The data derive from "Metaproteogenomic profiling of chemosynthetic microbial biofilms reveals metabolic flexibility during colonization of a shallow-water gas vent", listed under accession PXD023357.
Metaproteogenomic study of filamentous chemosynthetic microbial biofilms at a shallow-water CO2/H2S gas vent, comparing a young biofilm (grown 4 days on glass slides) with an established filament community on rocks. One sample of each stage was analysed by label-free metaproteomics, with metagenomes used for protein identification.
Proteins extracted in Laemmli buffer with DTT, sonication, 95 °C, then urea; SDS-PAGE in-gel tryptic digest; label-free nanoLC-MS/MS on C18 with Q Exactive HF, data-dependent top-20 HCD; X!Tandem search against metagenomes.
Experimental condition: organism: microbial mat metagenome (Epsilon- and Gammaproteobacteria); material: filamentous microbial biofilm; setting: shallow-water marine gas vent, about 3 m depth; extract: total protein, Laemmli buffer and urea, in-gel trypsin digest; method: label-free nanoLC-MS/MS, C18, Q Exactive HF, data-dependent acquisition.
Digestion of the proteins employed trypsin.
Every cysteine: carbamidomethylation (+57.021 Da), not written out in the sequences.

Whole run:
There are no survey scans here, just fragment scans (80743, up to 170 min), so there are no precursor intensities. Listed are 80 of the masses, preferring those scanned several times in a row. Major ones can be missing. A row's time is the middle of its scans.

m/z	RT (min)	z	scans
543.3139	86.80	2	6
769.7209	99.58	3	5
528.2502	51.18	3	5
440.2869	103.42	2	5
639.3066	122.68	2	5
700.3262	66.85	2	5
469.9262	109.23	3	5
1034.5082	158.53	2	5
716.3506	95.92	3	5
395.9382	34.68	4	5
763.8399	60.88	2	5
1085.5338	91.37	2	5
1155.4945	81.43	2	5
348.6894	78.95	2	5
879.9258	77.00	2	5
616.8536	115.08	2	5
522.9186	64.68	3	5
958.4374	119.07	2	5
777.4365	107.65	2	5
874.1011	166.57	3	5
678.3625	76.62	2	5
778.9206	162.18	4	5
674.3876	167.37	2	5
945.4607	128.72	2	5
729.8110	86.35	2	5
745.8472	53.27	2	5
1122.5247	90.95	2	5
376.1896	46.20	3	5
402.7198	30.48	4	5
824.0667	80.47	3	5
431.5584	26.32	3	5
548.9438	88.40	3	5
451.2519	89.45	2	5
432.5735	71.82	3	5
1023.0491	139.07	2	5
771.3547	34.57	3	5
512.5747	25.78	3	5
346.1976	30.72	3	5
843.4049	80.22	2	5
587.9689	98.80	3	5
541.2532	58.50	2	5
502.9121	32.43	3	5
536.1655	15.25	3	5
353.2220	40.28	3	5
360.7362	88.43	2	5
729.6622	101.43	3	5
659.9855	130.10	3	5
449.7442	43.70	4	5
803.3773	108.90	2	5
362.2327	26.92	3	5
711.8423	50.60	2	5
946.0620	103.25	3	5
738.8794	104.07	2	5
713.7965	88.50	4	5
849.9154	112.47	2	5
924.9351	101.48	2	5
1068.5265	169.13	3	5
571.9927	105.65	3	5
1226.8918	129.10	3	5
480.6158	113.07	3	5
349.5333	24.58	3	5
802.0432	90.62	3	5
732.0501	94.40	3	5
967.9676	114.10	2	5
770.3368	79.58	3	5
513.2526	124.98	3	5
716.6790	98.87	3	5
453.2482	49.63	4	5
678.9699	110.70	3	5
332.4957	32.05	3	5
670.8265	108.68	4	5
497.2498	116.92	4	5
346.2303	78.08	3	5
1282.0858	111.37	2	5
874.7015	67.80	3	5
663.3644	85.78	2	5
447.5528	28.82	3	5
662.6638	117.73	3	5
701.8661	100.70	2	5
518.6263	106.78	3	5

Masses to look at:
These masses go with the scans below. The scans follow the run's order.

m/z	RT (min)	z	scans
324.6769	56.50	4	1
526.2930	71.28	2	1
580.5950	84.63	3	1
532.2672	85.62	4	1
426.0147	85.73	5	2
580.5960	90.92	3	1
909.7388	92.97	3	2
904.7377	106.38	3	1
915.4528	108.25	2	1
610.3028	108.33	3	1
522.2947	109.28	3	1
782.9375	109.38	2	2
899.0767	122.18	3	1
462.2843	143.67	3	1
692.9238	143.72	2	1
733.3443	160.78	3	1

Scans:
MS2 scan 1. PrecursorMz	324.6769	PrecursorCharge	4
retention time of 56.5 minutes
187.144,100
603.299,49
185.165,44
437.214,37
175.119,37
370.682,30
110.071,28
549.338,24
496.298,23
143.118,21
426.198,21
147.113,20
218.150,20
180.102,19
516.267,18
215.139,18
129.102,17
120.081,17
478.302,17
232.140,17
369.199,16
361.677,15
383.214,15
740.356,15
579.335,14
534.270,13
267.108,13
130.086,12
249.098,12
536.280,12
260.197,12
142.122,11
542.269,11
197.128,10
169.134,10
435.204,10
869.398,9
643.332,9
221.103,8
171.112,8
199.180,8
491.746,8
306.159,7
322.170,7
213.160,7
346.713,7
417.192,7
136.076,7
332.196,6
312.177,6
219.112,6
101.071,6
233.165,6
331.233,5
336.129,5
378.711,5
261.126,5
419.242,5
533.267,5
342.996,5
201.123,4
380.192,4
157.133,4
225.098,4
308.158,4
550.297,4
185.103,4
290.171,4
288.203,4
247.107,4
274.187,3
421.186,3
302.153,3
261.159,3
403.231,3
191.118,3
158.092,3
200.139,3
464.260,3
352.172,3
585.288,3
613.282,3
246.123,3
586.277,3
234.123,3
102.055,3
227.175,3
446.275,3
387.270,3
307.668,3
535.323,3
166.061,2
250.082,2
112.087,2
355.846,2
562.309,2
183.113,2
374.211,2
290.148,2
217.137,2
Annotated peaks:
175.119  y1 +R
232.140  y2 +G
369.199  y3 +H
185.103  y3^2+
516.267  y4 +F
603.299  y5 +S
302.153  y5^2+
740.356  y6 +H
370.682  y6^2+
869.398  y7 +E
435.204  y7^2+
491.746  y8^2+ +L
542.269  y9^2+ +T
213.160  b2 +VI
158.092  y1-NH3
352.172  y3-NH3
585.288  y5-H2O
586.277  y5-NH3
361.677  y6-H2O^2+
426.198  y7-H2O^2+
533.267  y9-H2O^2+
185.165  a2
380.192  internal LEH
102.055  imm. E
110.071  imm. H
112.087  imm. R-NH3
120.081  imm. F
Likeliest peptide: VITLEHSFHGR (prob. 99%)

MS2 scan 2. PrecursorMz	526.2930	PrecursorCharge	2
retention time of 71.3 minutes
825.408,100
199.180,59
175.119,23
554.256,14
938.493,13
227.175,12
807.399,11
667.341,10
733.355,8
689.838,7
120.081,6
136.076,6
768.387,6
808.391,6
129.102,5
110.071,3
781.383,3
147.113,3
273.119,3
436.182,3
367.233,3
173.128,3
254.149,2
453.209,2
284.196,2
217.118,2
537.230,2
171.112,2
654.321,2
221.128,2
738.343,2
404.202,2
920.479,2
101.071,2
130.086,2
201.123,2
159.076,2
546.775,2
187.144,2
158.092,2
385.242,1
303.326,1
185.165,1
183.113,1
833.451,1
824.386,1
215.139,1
Annotated peaks:
175.119  y1 +R
453.209  y3 +YD
554.256  y4 +T
667.341  y5 +I
768.387  y6 +T
825.408  y7 +G
938.493  y8 +I
227.175  b2 +II
284.196  b3 +G
385.242  b4 +T
158.092  y1-NH3
273.119  y2-NH3
436.182  y3-NH3
537.230  y4-NH3
807.399  y7-H2O
404.202  y7-H2O^2+
920.479  y8-H2O
367.233  b4-H2O
199.180  a2
159.076  internal GT
171.112  internal IG
187.144  internal TI-CO
215.139  internal TI
136.076  imm. Y
Likeliest peptide: IIGTITYDR (prob. 99%)

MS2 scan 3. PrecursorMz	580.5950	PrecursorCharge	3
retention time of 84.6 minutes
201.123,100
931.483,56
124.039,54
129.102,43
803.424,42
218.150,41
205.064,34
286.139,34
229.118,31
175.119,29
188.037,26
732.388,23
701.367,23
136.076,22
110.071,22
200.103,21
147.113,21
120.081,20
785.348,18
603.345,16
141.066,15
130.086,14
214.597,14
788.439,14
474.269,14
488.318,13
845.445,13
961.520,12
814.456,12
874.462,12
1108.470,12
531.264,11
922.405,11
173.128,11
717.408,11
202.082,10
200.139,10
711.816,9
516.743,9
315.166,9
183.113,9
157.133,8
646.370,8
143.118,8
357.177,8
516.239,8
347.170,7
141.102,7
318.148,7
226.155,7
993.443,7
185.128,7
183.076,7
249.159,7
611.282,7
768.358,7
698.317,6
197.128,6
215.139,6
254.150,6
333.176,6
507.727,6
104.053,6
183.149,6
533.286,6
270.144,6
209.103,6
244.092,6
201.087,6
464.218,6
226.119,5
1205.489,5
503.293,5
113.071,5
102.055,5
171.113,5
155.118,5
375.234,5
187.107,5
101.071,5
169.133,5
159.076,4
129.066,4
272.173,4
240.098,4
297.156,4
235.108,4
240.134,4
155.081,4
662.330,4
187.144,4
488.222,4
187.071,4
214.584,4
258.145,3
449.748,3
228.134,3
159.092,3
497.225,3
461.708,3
Annotated peaks:
147.113  y1 +K
218.150  y2 +A
333.176  y3 +D
464.218  y4 +M
611.282  y5 +F
698.317  y6 +S
785.348  y7 +S
922.405  y8 +H
461.708  y8^2+
993.443  y9 +A
497.225  y9^2+
1108.470  y10 +D
711.816  y13^2+ +SNL
768.358  y14^2+ +L
205.064  b2 +GM(ox)
318.148  b3 +L
129.102  y1-H2O
130.086  y1-NH3
200.139  y2-H2O
201.123  y2-NH3
315.166  y3-H2O
488.222  y9-H2O^2+
141.066  b2-CH4SO
254.150  b3-CH4SO
104.053  imm. M
110.071  imm. H
120.081  imm. F
Likeliest peptide: GM(ox)LSNLDAHSSFMDAK (prob. 99%)

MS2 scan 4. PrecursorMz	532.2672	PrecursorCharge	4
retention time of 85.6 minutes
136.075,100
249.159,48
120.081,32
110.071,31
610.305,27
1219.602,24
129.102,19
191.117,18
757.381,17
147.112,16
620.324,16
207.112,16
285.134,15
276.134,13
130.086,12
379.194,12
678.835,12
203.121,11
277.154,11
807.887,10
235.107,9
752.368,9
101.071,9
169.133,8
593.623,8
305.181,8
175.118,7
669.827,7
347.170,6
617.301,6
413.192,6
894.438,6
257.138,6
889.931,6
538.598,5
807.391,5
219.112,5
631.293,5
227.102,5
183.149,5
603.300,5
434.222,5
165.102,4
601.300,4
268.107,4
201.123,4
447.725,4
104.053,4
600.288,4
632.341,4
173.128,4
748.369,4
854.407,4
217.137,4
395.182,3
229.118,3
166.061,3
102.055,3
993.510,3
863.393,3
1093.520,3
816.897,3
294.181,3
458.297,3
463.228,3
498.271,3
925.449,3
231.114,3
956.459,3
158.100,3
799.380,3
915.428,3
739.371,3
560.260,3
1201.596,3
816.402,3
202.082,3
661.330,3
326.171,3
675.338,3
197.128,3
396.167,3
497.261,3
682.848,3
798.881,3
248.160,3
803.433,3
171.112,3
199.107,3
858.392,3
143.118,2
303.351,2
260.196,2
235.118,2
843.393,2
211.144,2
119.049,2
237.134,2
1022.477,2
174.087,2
Annotated peaks:
147.112  y1 +K
248.160  y2 +T
305.181  y3 +G
434.222  y4 +E
620.324  y6 +SV
757.381  y7 +H
379.194  y7^2+
894.438  y8 +H
447.725  y8^2+
993.510  y9 +V
497.261  y9^2+
1219.602  y11 +PE
610.305  y11^2+
678.835  y12^2+ +H
752.368  y13^2+ +F
816.402  y14^2+ +Q
889.931  y15^2+ +F
593.623  y15^3+
925.449  y16^2+ +A
617.301  y16^3+
463.228  y16^4+
277.154  b2 +LY
129.102  y1-H2O
130.086  y1-NH3
603.300  y6-NH3
739.371  y7-H2O
1201.596  y11-H2O
601.300  y11-H2O^2+
669.827  y12-H2O^2+
807.391  y14-H2O^2+
807.887  y14-NH3^2+
249.159  a2
191.117  internal AF-CO
199.107  internal PE-CO
201.123  internal EV-CO
207.112  internal YA-CO
219.112  internal AF
227.102  internal PE
229.118  internal EV
235.107  internal YA
235.118  internal HP
237.134  internal VH
257.138  internal FH-CO
276.134  internal FQ
285.134  internal FH
326.171  internal PEV
347.170  internal AFQ
413.192  internal QFH
560.260  internal FQFH
600.288  internal PEVHH
101.071  imm. Q
102.055  imm. E
110.071  imm. H
120.081  imm. F
136.075  imm. Y
816.897  y14^2+ M+1
Likeliest peptide: LYAFQFHPEVHHSVEGTK (prob. 99%)

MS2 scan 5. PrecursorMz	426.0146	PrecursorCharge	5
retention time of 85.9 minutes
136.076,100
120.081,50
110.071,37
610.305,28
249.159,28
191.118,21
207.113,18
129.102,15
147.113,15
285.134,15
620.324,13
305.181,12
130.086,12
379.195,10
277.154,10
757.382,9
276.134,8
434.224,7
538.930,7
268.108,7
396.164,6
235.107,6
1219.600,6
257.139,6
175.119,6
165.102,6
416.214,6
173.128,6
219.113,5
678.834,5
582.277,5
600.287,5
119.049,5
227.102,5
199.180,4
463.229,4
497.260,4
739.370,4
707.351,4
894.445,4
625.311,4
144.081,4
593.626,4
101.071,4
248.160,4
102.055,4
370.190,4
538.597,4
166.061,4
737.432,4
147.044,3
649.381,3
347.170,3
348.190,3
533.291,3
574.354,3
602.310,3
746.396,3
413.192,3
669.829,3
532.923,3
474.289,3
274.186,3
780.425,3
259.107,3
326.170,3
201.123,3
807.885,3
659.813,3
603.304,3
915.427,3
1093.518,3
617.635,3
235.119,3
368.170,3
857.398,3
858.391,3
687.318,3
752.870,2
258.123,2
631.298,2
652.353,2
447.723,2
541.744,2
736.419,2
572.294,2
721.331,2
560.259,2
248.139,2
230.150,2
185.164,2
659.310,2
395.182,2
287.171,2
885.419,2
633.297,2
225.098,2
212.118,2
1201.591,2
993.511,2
Same neutral mass as scan 4, at another charge and at about the same time. Shared peaks include scan 4's y8, y8^2+, y9, y9^2+, y11, y11^2+, y12^2+ and y15^3+.
Annotated peaks:
147.113  y1 +K
248.160  y2 +T
305.181  y3 +G
434.224  y4 +E
533.291  y5 +V
620.324  y6 +S
757.382  y7 +H
379.195  y7^2+
894.445  y8 +H
447.723  y8^2+
993.511  y9 +V
497.260  y9^2+
1219.600  y11 +PE
610.305  y11^2+
678.834  y12^2+ +H
593.626  y15^3+ +FQF
277.154  b2 +LY
348.190  b3 +A
129.102  y1-H2O
130.086  y1-NH3
230.150  y2-H2O
287.171  y3-H2O
416.214  y4-H2O
602.310  y6-H2O
739.370  y7-H2O
370.190  y7-H2O^2+
1201.591  y11-H2O
669.829  y12-H2O^2+
807.885  y14-NH3^2+
249.159  a2
191.118  internal AF-CO
207.113  internal YA-CO
219.113  internal AF
225.098  internal HS
227.102  internal PE
235.107  internal YA
235.119  internal HP
248.139  internal FQ-CO
257.139  internal FH-CO
276.134  internal FQ
285.134  internal FH
326.170  internal PEV
347.170  internal AFQ
413.192  internal QFH
463.229  internal HPEV
560.259  internal FQFH
600.287  internal PEVHH
687.318  internal PEVHHS
101.071  imm. Q
102.055  imm. E
110.071  imm. H
120.081  imm. F
136.076  imm. Y
Likeliest peptide: LYAFQFHPEVHHSVEGTK (prob. 99%)

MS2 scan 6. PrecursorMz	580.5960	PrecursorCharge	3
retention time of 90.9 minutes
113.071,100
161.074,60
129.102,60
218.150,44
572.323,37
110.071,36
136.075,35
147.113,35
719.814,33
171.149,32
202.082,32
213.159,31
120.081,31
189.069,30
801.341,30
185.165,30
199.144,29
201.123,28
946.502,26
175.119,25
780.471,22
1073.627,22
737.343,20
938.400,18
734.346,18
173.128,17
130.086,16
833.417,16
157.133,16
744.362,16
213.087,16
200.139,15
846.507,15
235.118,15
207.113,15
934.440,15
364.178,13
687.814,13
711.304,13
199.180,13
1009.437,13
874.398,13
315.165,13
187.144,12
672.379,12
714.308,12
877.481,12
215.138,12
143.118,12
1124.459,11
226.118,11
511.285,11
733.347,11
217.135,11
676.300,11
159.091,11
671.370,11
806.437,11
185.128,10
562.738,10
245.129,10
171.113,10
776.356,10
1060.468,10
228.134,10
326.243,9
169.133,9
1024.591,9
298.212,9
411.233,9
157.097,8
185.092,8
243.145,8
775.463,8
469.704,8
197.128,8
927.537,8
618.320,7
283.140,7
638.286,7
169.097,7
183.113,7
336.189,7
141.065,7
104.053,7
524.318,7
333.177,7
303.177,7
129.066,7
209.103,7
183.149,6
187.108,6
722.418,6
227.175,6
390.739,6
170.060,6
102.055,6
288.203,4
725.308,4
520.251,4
Same precursor as scan 3, but 6 min later. A modification may sit on another residue here, which would move the fragments between the two sites. The peaks in common include scan 3's y1, y2 and y3.
Annotated peaks:
147.113  y1 +K
218.150  y2 +A
333.177  y3 +D
714.308  y6 +SFM(ox)
801.341  y7 +S
938.400  y8 +H
469.704  y8^2+
1009.437  y9 +A
1124.459  y10 +D
562.738  y10^2+
676.300  y12^2+ +NL
719.814  y13^2+ +S
776.356  y14^2+ +L
189.069  b2 +GM
129.102  y1-H2O
130.086  y1-NH3
200.139  y2-H2O
201.123  y2-NH3
315.165  y3-H2O
737.343  y7-CH4SO
874.398  y8-CH4SO
1060.468  y10-CH4SO
687.814  y13-CH4SO^2+
711.304  y13-NH3^2+
744.362  y14-CH4SO^2+
161.074  a2
104.053  imm. M
110.071  imm. H
120.081  imm. F
Likeliest peptide: GMLSNLDAHSSFM(ox)DAK (prob. 99%)

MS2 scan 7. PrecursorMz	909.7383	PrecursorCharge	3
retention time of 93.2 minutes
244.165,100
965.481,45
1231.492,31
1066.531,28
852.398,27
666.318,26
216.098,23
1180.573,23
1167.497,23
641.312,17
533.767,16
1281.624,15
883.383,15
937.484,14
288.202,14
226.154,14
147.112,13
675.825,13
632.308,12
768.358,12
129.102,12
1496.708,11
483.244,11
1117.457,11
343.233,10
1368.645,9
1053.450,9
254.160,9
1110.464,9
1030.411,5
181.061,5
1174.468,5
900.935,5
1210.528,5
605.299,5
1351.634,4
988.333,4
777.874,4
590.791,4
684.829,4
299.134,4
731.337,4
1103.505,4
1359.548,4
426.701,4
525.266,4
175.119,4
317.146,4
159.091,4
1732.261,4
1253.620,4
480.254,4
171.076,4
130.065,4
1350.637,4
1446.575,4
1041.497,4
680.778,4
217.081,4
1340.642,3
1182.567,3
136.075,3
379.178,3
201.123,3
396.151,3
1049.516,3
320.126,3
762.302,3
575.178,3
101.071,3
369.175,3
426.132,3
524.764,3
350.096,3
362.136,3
Annotated peaks:
147.112  y1 +K
244.165  y2 +P
343.233  y3 +V
605.299  y5 +M(ox)D
768.358  y6 +Y
883.383  y7 +D
1030.411  y8 +M(ox)
1117.457  y9 +S
1174.468  y10 +G
1231.492  y11 +G
1359.548  y12 +Q
1446.575  y13 +S
254.160  b2 +RP
480.254  b4 +PE
666.318  b6 +GE
852.398  b7 +W
426.701  b7^2+
965.481  b8 +L
483.244  b8^2+
1066.531  b9 +T
533.767  b9^2+
1180.573  b10 +N
590.791  b10^2+
1281.624  b11 +T
641.312  b11^2+
1368.645  b12 +S
684.829  b12^2+
1496.708  b13 +Q
129.102  y1-H2O
226.154  y2-H2O
1167.497  y11-CH4SO
524.764  b9-H2O^2+
632.308  b11-H2O^2+
1350.637  b12-H2O
1351.634  b12-NH3
675.825  b12-H2O^2+
1053.450  b19-NH3^2+
937.484  a8
1253.620  a11
216.098  internal TN
299.134  internal TNT-H2O
317.146  internal TNT
362.136  internal M(ox)DV
426.132  internal M(ox)DY
101.071  imm. Q
136.075  imm. Y
159.091  imm. W
Likeliest peptide: RPPEGEWLTNTSQGGSM(ox)DYM(ox)DVPK (prob. 99%)

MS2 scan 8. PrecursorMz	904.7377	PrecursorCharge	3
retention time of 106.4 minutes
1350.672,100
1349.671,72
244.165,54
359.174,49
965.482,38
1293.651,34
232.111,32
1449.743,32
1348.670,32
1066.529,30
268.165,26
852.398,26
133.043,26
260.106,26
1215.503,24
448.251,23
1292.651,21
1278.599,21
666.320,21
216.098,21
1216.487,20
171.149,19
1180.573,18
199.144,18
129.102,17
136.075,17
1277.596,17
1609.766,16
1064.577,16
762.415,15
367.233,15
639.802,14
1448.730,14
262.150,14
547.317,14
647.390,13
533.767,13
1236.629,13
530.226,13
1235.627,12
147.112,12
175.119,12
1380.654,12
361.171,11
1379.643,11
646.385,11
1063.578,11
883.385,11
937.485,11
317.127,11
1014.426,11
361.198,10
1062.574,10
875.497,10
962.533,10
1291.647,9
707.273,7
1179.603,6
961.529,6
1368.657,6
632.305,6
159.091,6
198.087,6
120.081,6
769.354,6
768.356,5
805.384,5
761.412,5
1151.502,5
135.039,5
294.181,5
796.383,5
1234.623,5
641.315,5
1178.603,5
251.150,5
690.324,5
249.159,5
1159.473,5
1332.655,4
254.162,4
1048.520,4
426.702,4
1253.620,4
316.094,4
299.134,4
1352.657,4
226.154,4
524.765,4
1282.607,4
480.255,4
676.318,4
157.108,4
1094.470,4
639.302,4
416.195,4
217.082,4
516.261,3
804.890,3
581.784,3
Annotated peaks:
147.112  y1 +K
244.165  y2 +P
768.356  y6
883.385  y7 +D
1014.426  y8 +M
1215.503  y11 +GGS
254.162  b2 +RP
480.255  b4 +PE
666.320  b6 +GE
852.398  b7 +W
426.702  b7^2+
965.482  b8 +L
1066.529  b9 +T
533.767  b9^2+
1180.573  b10 +N
641.315  b11^2+ +T
1368.657  b12 +S
129.102  y1-H2O
226.154  y2-H2O
1151.502  y11-CH4SO
1048.520  b9-H2O
524.765  b9-H2O^2+
581.784  b10-H2O^2+
632.305  b11-H2O^2+
676.318  b12-NH3^2+
769.354  b14-NH3^2+
937.485  a8
136.075  imm. Y
159.091  imm. W
Likeliest peptide: RPPEGEWLTNTSQ(deam)GGSMDYM(ox)DVPK (prob. 45%) / RPPEGEWLTNTSQGGSMDYM(ox)DVPK picked at isotope +1 (prob. 45%)

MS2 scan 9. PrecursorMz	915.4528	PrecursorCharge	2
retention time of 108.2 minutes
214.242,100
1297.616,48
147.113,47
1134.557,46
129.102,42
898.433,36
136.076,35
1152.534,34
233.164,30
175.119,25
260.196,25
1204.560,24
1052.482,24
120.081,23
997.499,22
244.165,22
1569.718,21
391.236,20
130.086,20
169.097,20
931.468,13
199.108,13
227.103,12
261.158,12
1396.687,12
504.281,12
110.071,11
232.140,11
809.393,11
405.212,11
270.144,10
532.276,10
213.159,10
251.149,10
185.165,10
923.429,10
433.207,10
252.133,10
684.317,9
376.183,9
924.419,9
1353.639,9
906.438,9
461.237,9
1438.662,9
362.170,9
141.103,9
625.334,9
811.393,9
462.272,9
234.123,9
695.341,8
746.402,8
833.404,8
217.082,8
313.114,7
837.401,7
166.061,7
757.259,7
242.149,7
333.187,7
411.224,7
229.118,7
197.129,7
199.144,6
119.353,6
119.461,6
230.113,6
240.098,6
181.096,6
Annotated peaks:
147.113  y1 +K
260.196  y2 +L
391.236  y3 +M
462.272  y4 +A
625.334  y5 +Y
811.393  y7 +GE
898.433  y8 +S
997.499  y9 +V
1134.557  y10 +H
1297.616  y11 +Y
197.129  b2 +VP
461.237  b4 +TY
532.276  b5 +A
695.341  b6 +Y
931.468  b8 +HV
1204.560  b11 +SGE
684.317  b12^2+ +Y
1438.662  b13 +A
1569.718  b14 +M
129.102  y1-H2O
130.086  y1-NH3
504.281  a5
906.438  parent-NH3^2+
181.096  internal PT-H2O
199.108  internal PT
362.170  internal PTY
433.207  internal PTYA
110.071  imm. H
136.076  imm. Y
Likeliest peptide: VPTYAYHVSGEYAMLK picked at isotope +1 (prob. 99%)

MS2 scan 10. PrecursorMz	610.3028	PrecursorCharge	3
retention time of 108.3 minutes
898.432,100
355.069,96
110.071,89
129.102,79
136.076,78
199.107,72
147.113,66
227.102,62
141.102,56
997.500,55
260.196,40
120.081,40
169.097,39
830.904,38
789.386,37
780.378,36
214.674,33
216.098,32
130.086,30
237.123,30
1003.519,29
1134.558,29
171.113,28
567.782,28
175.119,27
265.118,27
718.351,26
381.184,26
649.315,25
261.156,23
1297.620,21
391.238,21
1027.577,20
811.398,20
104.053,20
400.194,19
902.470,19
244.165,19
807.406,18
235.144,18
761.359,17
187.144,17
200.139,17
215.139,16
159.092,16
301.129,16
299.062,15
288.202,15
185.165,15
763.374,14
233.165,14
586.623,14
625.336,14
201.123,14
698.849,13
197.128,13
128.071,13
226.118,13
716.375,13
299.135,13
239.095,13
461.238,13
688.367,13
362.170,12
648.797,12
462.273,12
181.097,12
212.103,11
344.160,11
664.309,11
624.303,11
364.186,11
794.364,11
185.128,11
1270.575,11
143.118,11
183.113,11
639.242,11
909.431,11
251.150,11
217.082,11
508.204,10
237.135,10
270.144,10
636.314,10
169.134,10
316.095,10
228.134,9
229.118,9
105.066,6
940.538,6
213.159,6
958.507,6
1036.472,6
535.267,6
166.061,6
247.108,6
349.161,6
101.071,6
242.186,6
Annotated peaks:
147.113  y1 +K
260.196  y2 +L
391.238  y3 +M
462.273  y4 +A
625.336  y5 +Y
811.398  y7 +GE
898.432  y8 +S
997.500  y9 +V
1134.558  y10 +H
567.782  y10^2+
1297.620  y11 +Y
649.315  y11^2+
197.128  b2 +VP
461.238  b4 +TY
129.102  y1-H2O
130.086  y1-NH3
242.186  y2-H2O
169.134  a2
344.160  internal PTY-H2O
362.170  internal PTY
400.194  internal YHV
104.053  imm. M
110.071  imm. H
136.076  imm. Y
Likeliest peptide: VPTYAYHVSGEYAMLK (prob. 99%)

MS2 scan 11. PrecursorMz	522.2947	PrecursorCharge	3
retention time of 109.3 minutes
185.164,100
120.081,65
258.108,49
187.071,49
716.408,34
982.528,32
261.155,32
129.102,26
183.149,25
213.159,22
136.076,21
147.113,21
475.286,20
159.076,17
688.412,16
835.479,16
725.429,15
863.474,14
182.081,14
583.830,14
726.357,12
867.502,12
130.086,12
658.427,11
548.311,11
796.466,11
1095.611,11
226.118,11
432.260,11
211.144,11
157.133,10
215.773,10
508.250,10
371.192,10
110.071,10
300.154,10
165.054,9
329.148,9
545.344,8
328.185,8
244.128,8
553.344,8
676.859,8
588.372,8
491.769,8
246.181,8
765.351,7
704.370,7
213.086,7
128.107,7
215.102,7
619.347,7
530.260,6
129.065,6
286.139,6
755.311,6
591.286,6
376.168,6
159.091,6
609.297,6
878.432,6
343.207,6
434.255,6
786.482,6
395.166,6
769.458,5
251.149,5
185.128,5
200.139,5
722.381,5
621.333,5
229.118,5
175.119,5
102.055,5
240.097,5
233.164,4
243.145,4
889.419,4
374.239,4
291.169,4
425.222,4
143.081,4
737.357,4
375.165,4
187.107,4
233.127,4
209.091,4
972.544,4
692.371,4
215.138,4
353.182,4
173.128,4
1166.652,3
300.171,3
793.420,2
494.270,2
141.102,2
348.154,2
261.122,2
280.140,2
Annotated peaks:
147.113  y1 +K
261.155  y2 +N
374.239  y3 +I
475.286  y4 +T
588.372  y5 +I
725.429  y6 +H
796.466  y7 +A
982.528  y9 +GE
491.769  y9^2+
1095.611  y10 +L
548.311  y10^2+
1166.652  y11 +A
583.830  y11^2+
619.347  y12^2+ +A
676.859  y13^2+ +D
213.159  b2 +LV
328.185  b3 +D
129.102  y1-H2O
130.086  y1-NH3
243.145  y2-H2O
244.128  y2-NH3
185.164  a2
258.108  internal DAA
286.139  internal VDA
300.154  internal LGE
371.192  internal DAAL
395.166  internal GEAH
102.055  imm. E
110.071  imm. H
Likeliest peptide: LVDAALGEAHITINK (prob. 99%)

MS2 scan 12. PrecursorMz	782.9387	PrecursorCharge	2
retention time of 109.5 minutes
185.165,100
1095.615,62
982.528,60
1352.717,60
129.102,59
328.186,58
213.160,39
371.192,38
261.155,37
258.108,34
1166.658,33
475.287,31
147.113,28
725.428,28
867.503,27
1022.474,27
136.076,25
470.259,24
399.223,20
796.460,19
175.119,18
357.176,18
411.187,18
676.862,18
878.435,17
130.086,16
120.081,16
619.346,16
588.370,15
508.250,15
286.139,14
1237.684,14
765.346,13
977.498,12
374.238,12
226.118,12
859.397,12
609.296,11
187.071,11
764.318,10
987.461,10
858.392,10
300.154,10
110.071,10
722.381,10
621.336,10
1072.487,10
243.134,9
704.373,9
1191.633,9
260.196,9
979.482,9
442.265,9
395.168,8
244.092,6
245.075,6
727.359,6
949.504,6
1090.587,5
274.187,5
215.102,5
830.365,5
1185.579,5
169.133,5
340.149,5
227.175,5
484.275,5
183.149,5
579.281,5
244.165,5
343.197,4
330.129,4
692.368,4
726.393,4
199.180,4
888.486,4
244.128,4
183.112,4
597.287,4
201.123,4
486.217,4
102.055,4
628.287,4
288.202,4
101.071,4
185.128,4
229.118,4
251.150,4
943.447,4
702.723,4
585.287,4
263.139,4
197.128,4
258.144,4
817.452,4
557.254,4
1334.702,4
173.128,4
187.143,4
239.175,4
Same neutral mass as scan 11, in a different charge state and at about the same time. Shared peaks include that scan's y5, y6, y7, y9, y10, y11, y12^2+ and y13^2+.
Annotated peaks:
147.113  y1 +K
261.155  y2 +N
374.238  y3 +I
475.287  y4 +T
588.370  y5 +I
725.428  y6 +H
796.460  y7 +A
982.528  y9 +GE
1095.615  y10 +L
1166.658  y11 +A
1237.684  y12 +A
619.346  y12^2+
1352.717  y13 +D
676.862  y13^2+
726.393  y14^2+ +V
213.160  b2 +LV
328.186  b3 +D
399.223  b4 +A
470.259  b5 +A
977.498  b10
1090.587  b11 +I
1191.633  b12 +T
129.102  y1-H2O
130.086  y1-NH3
244.128  y2-NH3
1334.702  y13-H2O
185.165  a2
442.265  a5
949.504  a10
185.128  internal AL
187.071  internal DA
215.102  internal VD
251.150  internal HI
258.108  internal DAA
286.139  internal VDA
300.154  internal LGE
357.176  internal VDAA
371.192  internal DAAL
395.168  internal GEAH
102.055  imm. E
110.071  imm. H
Likeliest peptide: LVDAALGEAHITINK (prob. 99%)

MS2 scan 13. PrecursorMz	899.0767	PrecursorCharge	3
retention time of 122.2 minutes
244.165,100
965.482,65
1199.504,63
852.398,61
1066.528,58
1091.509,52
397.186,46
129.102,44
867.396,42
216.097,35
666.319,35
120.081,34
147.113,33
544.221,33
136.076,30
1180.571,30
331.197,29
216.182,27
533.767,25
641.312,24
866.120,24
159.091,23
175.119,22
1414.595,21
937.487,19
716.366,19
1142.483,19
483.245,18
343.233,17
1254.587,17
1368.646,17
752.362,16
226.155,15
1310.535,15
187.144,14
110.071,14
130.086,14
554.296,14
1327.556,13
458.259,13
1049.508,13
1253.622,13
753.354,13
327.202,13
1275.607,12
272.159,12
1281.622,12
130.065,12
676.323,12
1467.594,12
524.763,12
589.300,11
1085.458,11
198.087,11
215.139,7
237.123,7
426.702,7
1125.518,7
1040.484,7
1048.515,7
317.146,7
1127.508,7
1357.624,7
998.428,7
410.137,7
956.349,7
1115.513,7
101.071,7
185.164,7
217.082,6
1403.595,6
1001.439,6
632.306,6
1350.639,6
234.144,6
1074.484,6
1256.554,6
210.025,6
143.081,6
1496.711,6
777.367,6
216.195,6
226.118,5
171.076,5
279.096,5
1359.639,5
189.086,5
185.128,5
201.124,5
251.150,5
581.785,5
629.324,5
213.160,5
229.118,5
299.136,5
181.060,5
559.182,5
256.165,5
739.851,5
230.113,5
Compared with scan 7, the neutral mass is about 31.98 Da lighter. Recurring here: that scan's b10, b11, b11^2+, b12, b13, y1, y2 and y3. Shifted by that mass: scan 7's y8 to 998.428, y9 to 1085.458, y10 to 1142.483, y11 to 1199.504, y12 to 1327.556.
Annotated peaks:
147.113  y1 +K
244.165  y2 +P
343.233  y3 +V
458.259  y4 +D
589.300  y5 +M
752.362  y6 +Y
867.396  y7 +D
998.428  y8 +M
1085.458  y9 +S
1142.483  y10 +G
1199.504  y11 +G
1327.556  y12 +Q
1414.595  y13 +S
666.319  b6
852.398  b7 +W
426.702  b7^2+
965.482  b8 +L
483.245  b8^2+
1066.528  b9 +T
533.767  b9^2+
1180.571  b10 +N
1281.622  b11 +T
641.312  b11^2+
1368.646  b12 +S
1496.711  b13 +Q
777.367  b14^2+ +G
129.102  y1-H2O
130.086  y1-NH3
226.155  y2-H2O
1310.535  y12-NH3
1048.515  b9-H2O
1049.508  b9-NH3
524.763  b9-H2O^2+
581.785  b10-H2O^2+
632.306  b11-H2O^2+
1350.639  b12-H2O
739.851  b13-H2O^2+
937.487  a8
1253.622  a11
171.076  internal TS-H2O
187.144  internal LT-CO
189.086  internal TS
198.087  internal TN-H2O
215.139  internal LT
216.097  internal TN
279.096  internal DY
299.136  internal TNT-H2O
317.146  internal TNT
410.137  internal MDY
101.071  imm. Q
136.076  imm. Y
159.091  imm. W
Likeliest peptide: RPPEGEWLTNTSQGGSMDYMDVPK (prob. 99%)

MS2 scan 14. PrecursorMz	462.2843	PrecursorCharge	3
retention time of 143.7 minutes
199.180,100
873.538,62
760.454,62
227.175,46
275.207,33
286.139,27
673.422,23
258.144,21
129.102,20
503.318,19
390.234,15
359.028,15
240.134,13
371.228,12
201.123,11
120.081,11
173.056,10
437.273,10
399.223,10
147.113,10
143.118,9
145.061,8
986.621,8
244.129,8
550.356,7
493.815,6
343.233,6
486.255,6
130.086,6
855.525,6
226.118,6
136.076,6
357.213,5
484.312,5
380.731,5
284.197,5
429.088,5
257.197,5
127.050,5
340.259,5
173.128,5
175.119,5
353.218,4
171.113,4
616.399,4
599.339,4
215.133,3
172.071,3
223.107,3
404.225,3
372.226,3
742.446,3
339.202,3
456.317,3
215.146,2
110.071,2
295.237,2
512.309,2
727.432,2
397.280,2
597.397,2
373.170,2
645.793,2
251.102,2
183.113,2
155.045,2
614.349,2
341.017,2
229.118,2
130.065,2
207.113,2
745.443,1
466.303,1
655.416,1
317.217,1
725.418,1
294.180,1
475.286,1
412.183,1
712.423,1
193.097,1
Annotated peaks:
147.113  y1 +K
275.207  y2 +K
390.234  y3 +D
503.318  y4 +L
616.399  y5 +I
673.422  y6 +G
760.454  y7 +S
380.731  y7^2+
873.538  y8 +L
437.273  y8^2+
986.621  y9 +I
493.815  y9^2+
550.356  y10^2+ +L
173.056  b2 +DG
286.139  b3 +I
399.223  b4 +L
512.309  b5 +I
712.423  b7 +LS
129.102  y1-H2O
130.086  y1-NH3
257.197  y2-H2O
372.226  y3-H2O
655.416  y6-H2O
742.446  y7-H2O
855.525  y8-H2O
155.045  b2-H2O
145.061  a2
258.144  a3
371.228  a4
484.312  a5
143.118  internal GI-CO
171.113  internal GI
173.128  internal LS-CO
183.113  internal LS-H2O
199.180  internal IL-CO
201.123  internal LS
227.175  internal IL
229.118  internal LD
244.129  internal DK
284.197  internal GIL
340.259  internal ILI
357.213  internal LDK
397.280  internal GILI
Likeliest peptide: DGILILSGILDKK (prob. 99%)

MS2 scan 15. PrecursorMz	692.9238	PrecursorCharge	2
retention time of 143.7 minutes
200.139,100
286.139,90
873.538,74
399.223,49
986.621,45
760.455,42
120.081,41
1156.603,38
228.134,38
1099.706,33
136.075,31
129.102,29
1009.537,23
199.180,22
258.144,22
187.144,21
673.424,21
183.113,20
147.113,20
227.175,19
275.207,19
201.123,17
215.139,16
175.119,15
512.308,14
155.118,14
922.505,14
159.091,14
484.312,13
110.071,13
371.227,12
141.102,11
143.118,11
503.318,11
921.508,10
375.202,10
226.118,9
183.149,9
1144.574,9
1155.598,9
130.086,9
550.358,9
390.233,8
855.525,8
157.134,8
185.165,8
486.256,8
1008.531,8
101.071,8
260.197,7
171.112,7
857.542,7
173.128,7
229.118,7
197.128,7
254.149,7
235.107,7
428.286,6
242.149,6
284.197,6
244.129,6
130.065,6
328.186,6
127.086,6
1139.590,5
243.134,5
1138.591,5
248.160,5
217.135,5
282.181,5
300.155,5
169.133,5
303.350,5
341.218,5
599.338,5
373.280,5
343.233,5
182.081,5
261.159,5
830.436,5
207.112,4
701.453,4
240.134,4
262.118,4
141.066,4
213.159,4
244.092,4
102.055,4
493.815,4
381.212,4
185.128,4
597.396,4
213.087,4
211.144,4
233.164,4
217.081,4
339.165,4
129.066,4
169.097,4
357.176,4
Same neutral mass as scan 14, at another charge and at about the same time. Shared peaks include that scan's y3, y4, y6, y7, y8, y9, y9^2+ and y10^2+.
Annotated peaks:
147.113  y1 +K
275.207  y2 +K
390.233  y3 +D
503.318  y4 +L
673.424  y6 +GI
760.455  y7 +S
873.538  y8 +L
986.621  y9 +I
493.815  y9^2+
1099.706  y10 +L
550.358  y10^2+
286.139  b3 +DGI
399.223  b4 +L
512.308  b5 +I
129.102  y1-H2O
130.086  y1-NH3
855.525  y8-H2O
381.212  b4-H2O
258.144  a3
371.227  a4
484.312  a5
284.197  internal GIL
Likeliest peptide: DGILILSGILDKK (prob. 99%)

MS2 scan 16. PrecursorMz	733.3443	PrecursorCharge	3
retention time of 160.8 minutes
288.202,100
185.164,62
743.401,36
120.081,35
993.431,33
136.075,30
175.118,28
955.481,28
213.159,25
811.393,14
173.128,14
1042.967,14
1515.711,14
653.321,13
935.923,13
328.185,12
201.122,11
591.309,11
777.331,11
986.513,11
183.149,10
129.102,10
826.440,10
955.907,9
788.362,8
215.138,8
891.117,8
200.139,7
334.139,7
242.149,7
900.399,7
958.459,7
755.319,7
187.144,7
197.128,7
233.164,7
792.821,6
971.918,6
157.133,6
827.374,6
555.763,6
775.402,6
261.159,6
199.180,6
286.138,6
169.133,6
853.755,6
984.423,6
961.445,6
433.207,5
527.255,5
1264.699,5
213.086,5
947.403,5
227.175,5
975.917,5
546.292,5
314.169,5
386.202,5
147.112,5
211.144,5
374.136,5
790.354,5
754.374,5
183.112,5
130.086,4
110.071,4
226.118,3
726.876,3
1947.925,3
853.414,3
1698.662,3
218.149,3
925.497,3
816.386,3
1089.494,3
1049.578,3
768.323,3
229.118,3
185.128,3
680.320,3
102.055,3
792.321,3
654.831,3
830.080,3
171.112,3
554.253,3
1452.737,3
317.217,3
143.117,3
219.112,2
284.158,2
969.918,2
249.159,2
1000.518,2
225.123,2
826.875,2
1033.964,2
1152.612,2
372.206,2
Annotated peaks:
175.118  y1 +R
288.202  y2 +L
591.309  y5 +STD
754.374  y6 +Y
811.393  y7 +G
958.459  y8 +F
1089.494  y9 +M
777.331  y13^2+
826.875  y14^2+ +V
900.399  y15^2+ +F
935.923  y16^2+ +A
993.431  y17^2+ +D
1042.967  y18^2+ +V
213.159  b2 +IV
328.185  b3 +D
546.292  b5 +AF
386.202  y3-NH3
768.323  y13-H2O^2+
984.423  y17-H2O^2+
1033.964  y18-H2O^2+
185.164  a2
169.133  internal VP-CO
173.128  internal LS-CO
183.112  internal LS-H2O
183.149  internal PL-CO
197.128  internal VP
201.122  internal LS
211.144  internal PL
219.112  internal AF
229.118  internal DL
286.138  internal VDA
334.139  internal DAF
433.207  internal VDAF
120.081  imm. F
136.075  imm. Y
Likeliest peptide: IVDAFVPLSEMFGYSTDLR and a calcium ion in place of two protons (+37.947 Da), position not fixed by the fragments (prob. 90%)

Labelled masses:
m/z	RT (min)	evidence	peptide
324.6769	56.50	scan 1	VITLEHSFHGR
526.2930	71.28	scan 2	IIGTITYDR
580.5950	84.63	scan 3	GM(ox)LSNLDAHSSFMDAK
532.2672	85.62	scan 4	LYAFQFHPEVHHSVEGTK
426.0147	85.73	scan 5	LYAFQFHPEVHHSVEGTK
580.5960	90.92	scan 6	GMLSNLDAHSSFM(ox)DAK
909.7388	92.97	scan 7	RPPEGEWLTNTSQGGSM(ox)DYM(ox)DVPK
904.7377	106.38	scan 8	RPPEGEWLTNTSQ(deam)GGSMDYM(ox)DVPK (uncertain)
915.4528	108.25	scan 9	VPTYAYHVSGEYAMLK picked at isotope +1
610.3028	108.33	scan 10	VPTYAYHVSGEYAMLK
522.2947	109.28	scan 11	LVDAALGEAHITINK
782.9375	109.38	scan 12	LVDAALGEAHITINK
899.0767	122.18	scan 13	RPPEGEWLTNTSQGGSMDYMDVPK
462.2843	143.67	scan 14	DGILILSGILDKK
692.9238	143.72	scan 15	DGILILSGILDKK
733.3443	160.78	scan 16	IVDAFVPLSEMFGYSTDLR + a calcium ion in place of two protons (+37.947 Da) (site open)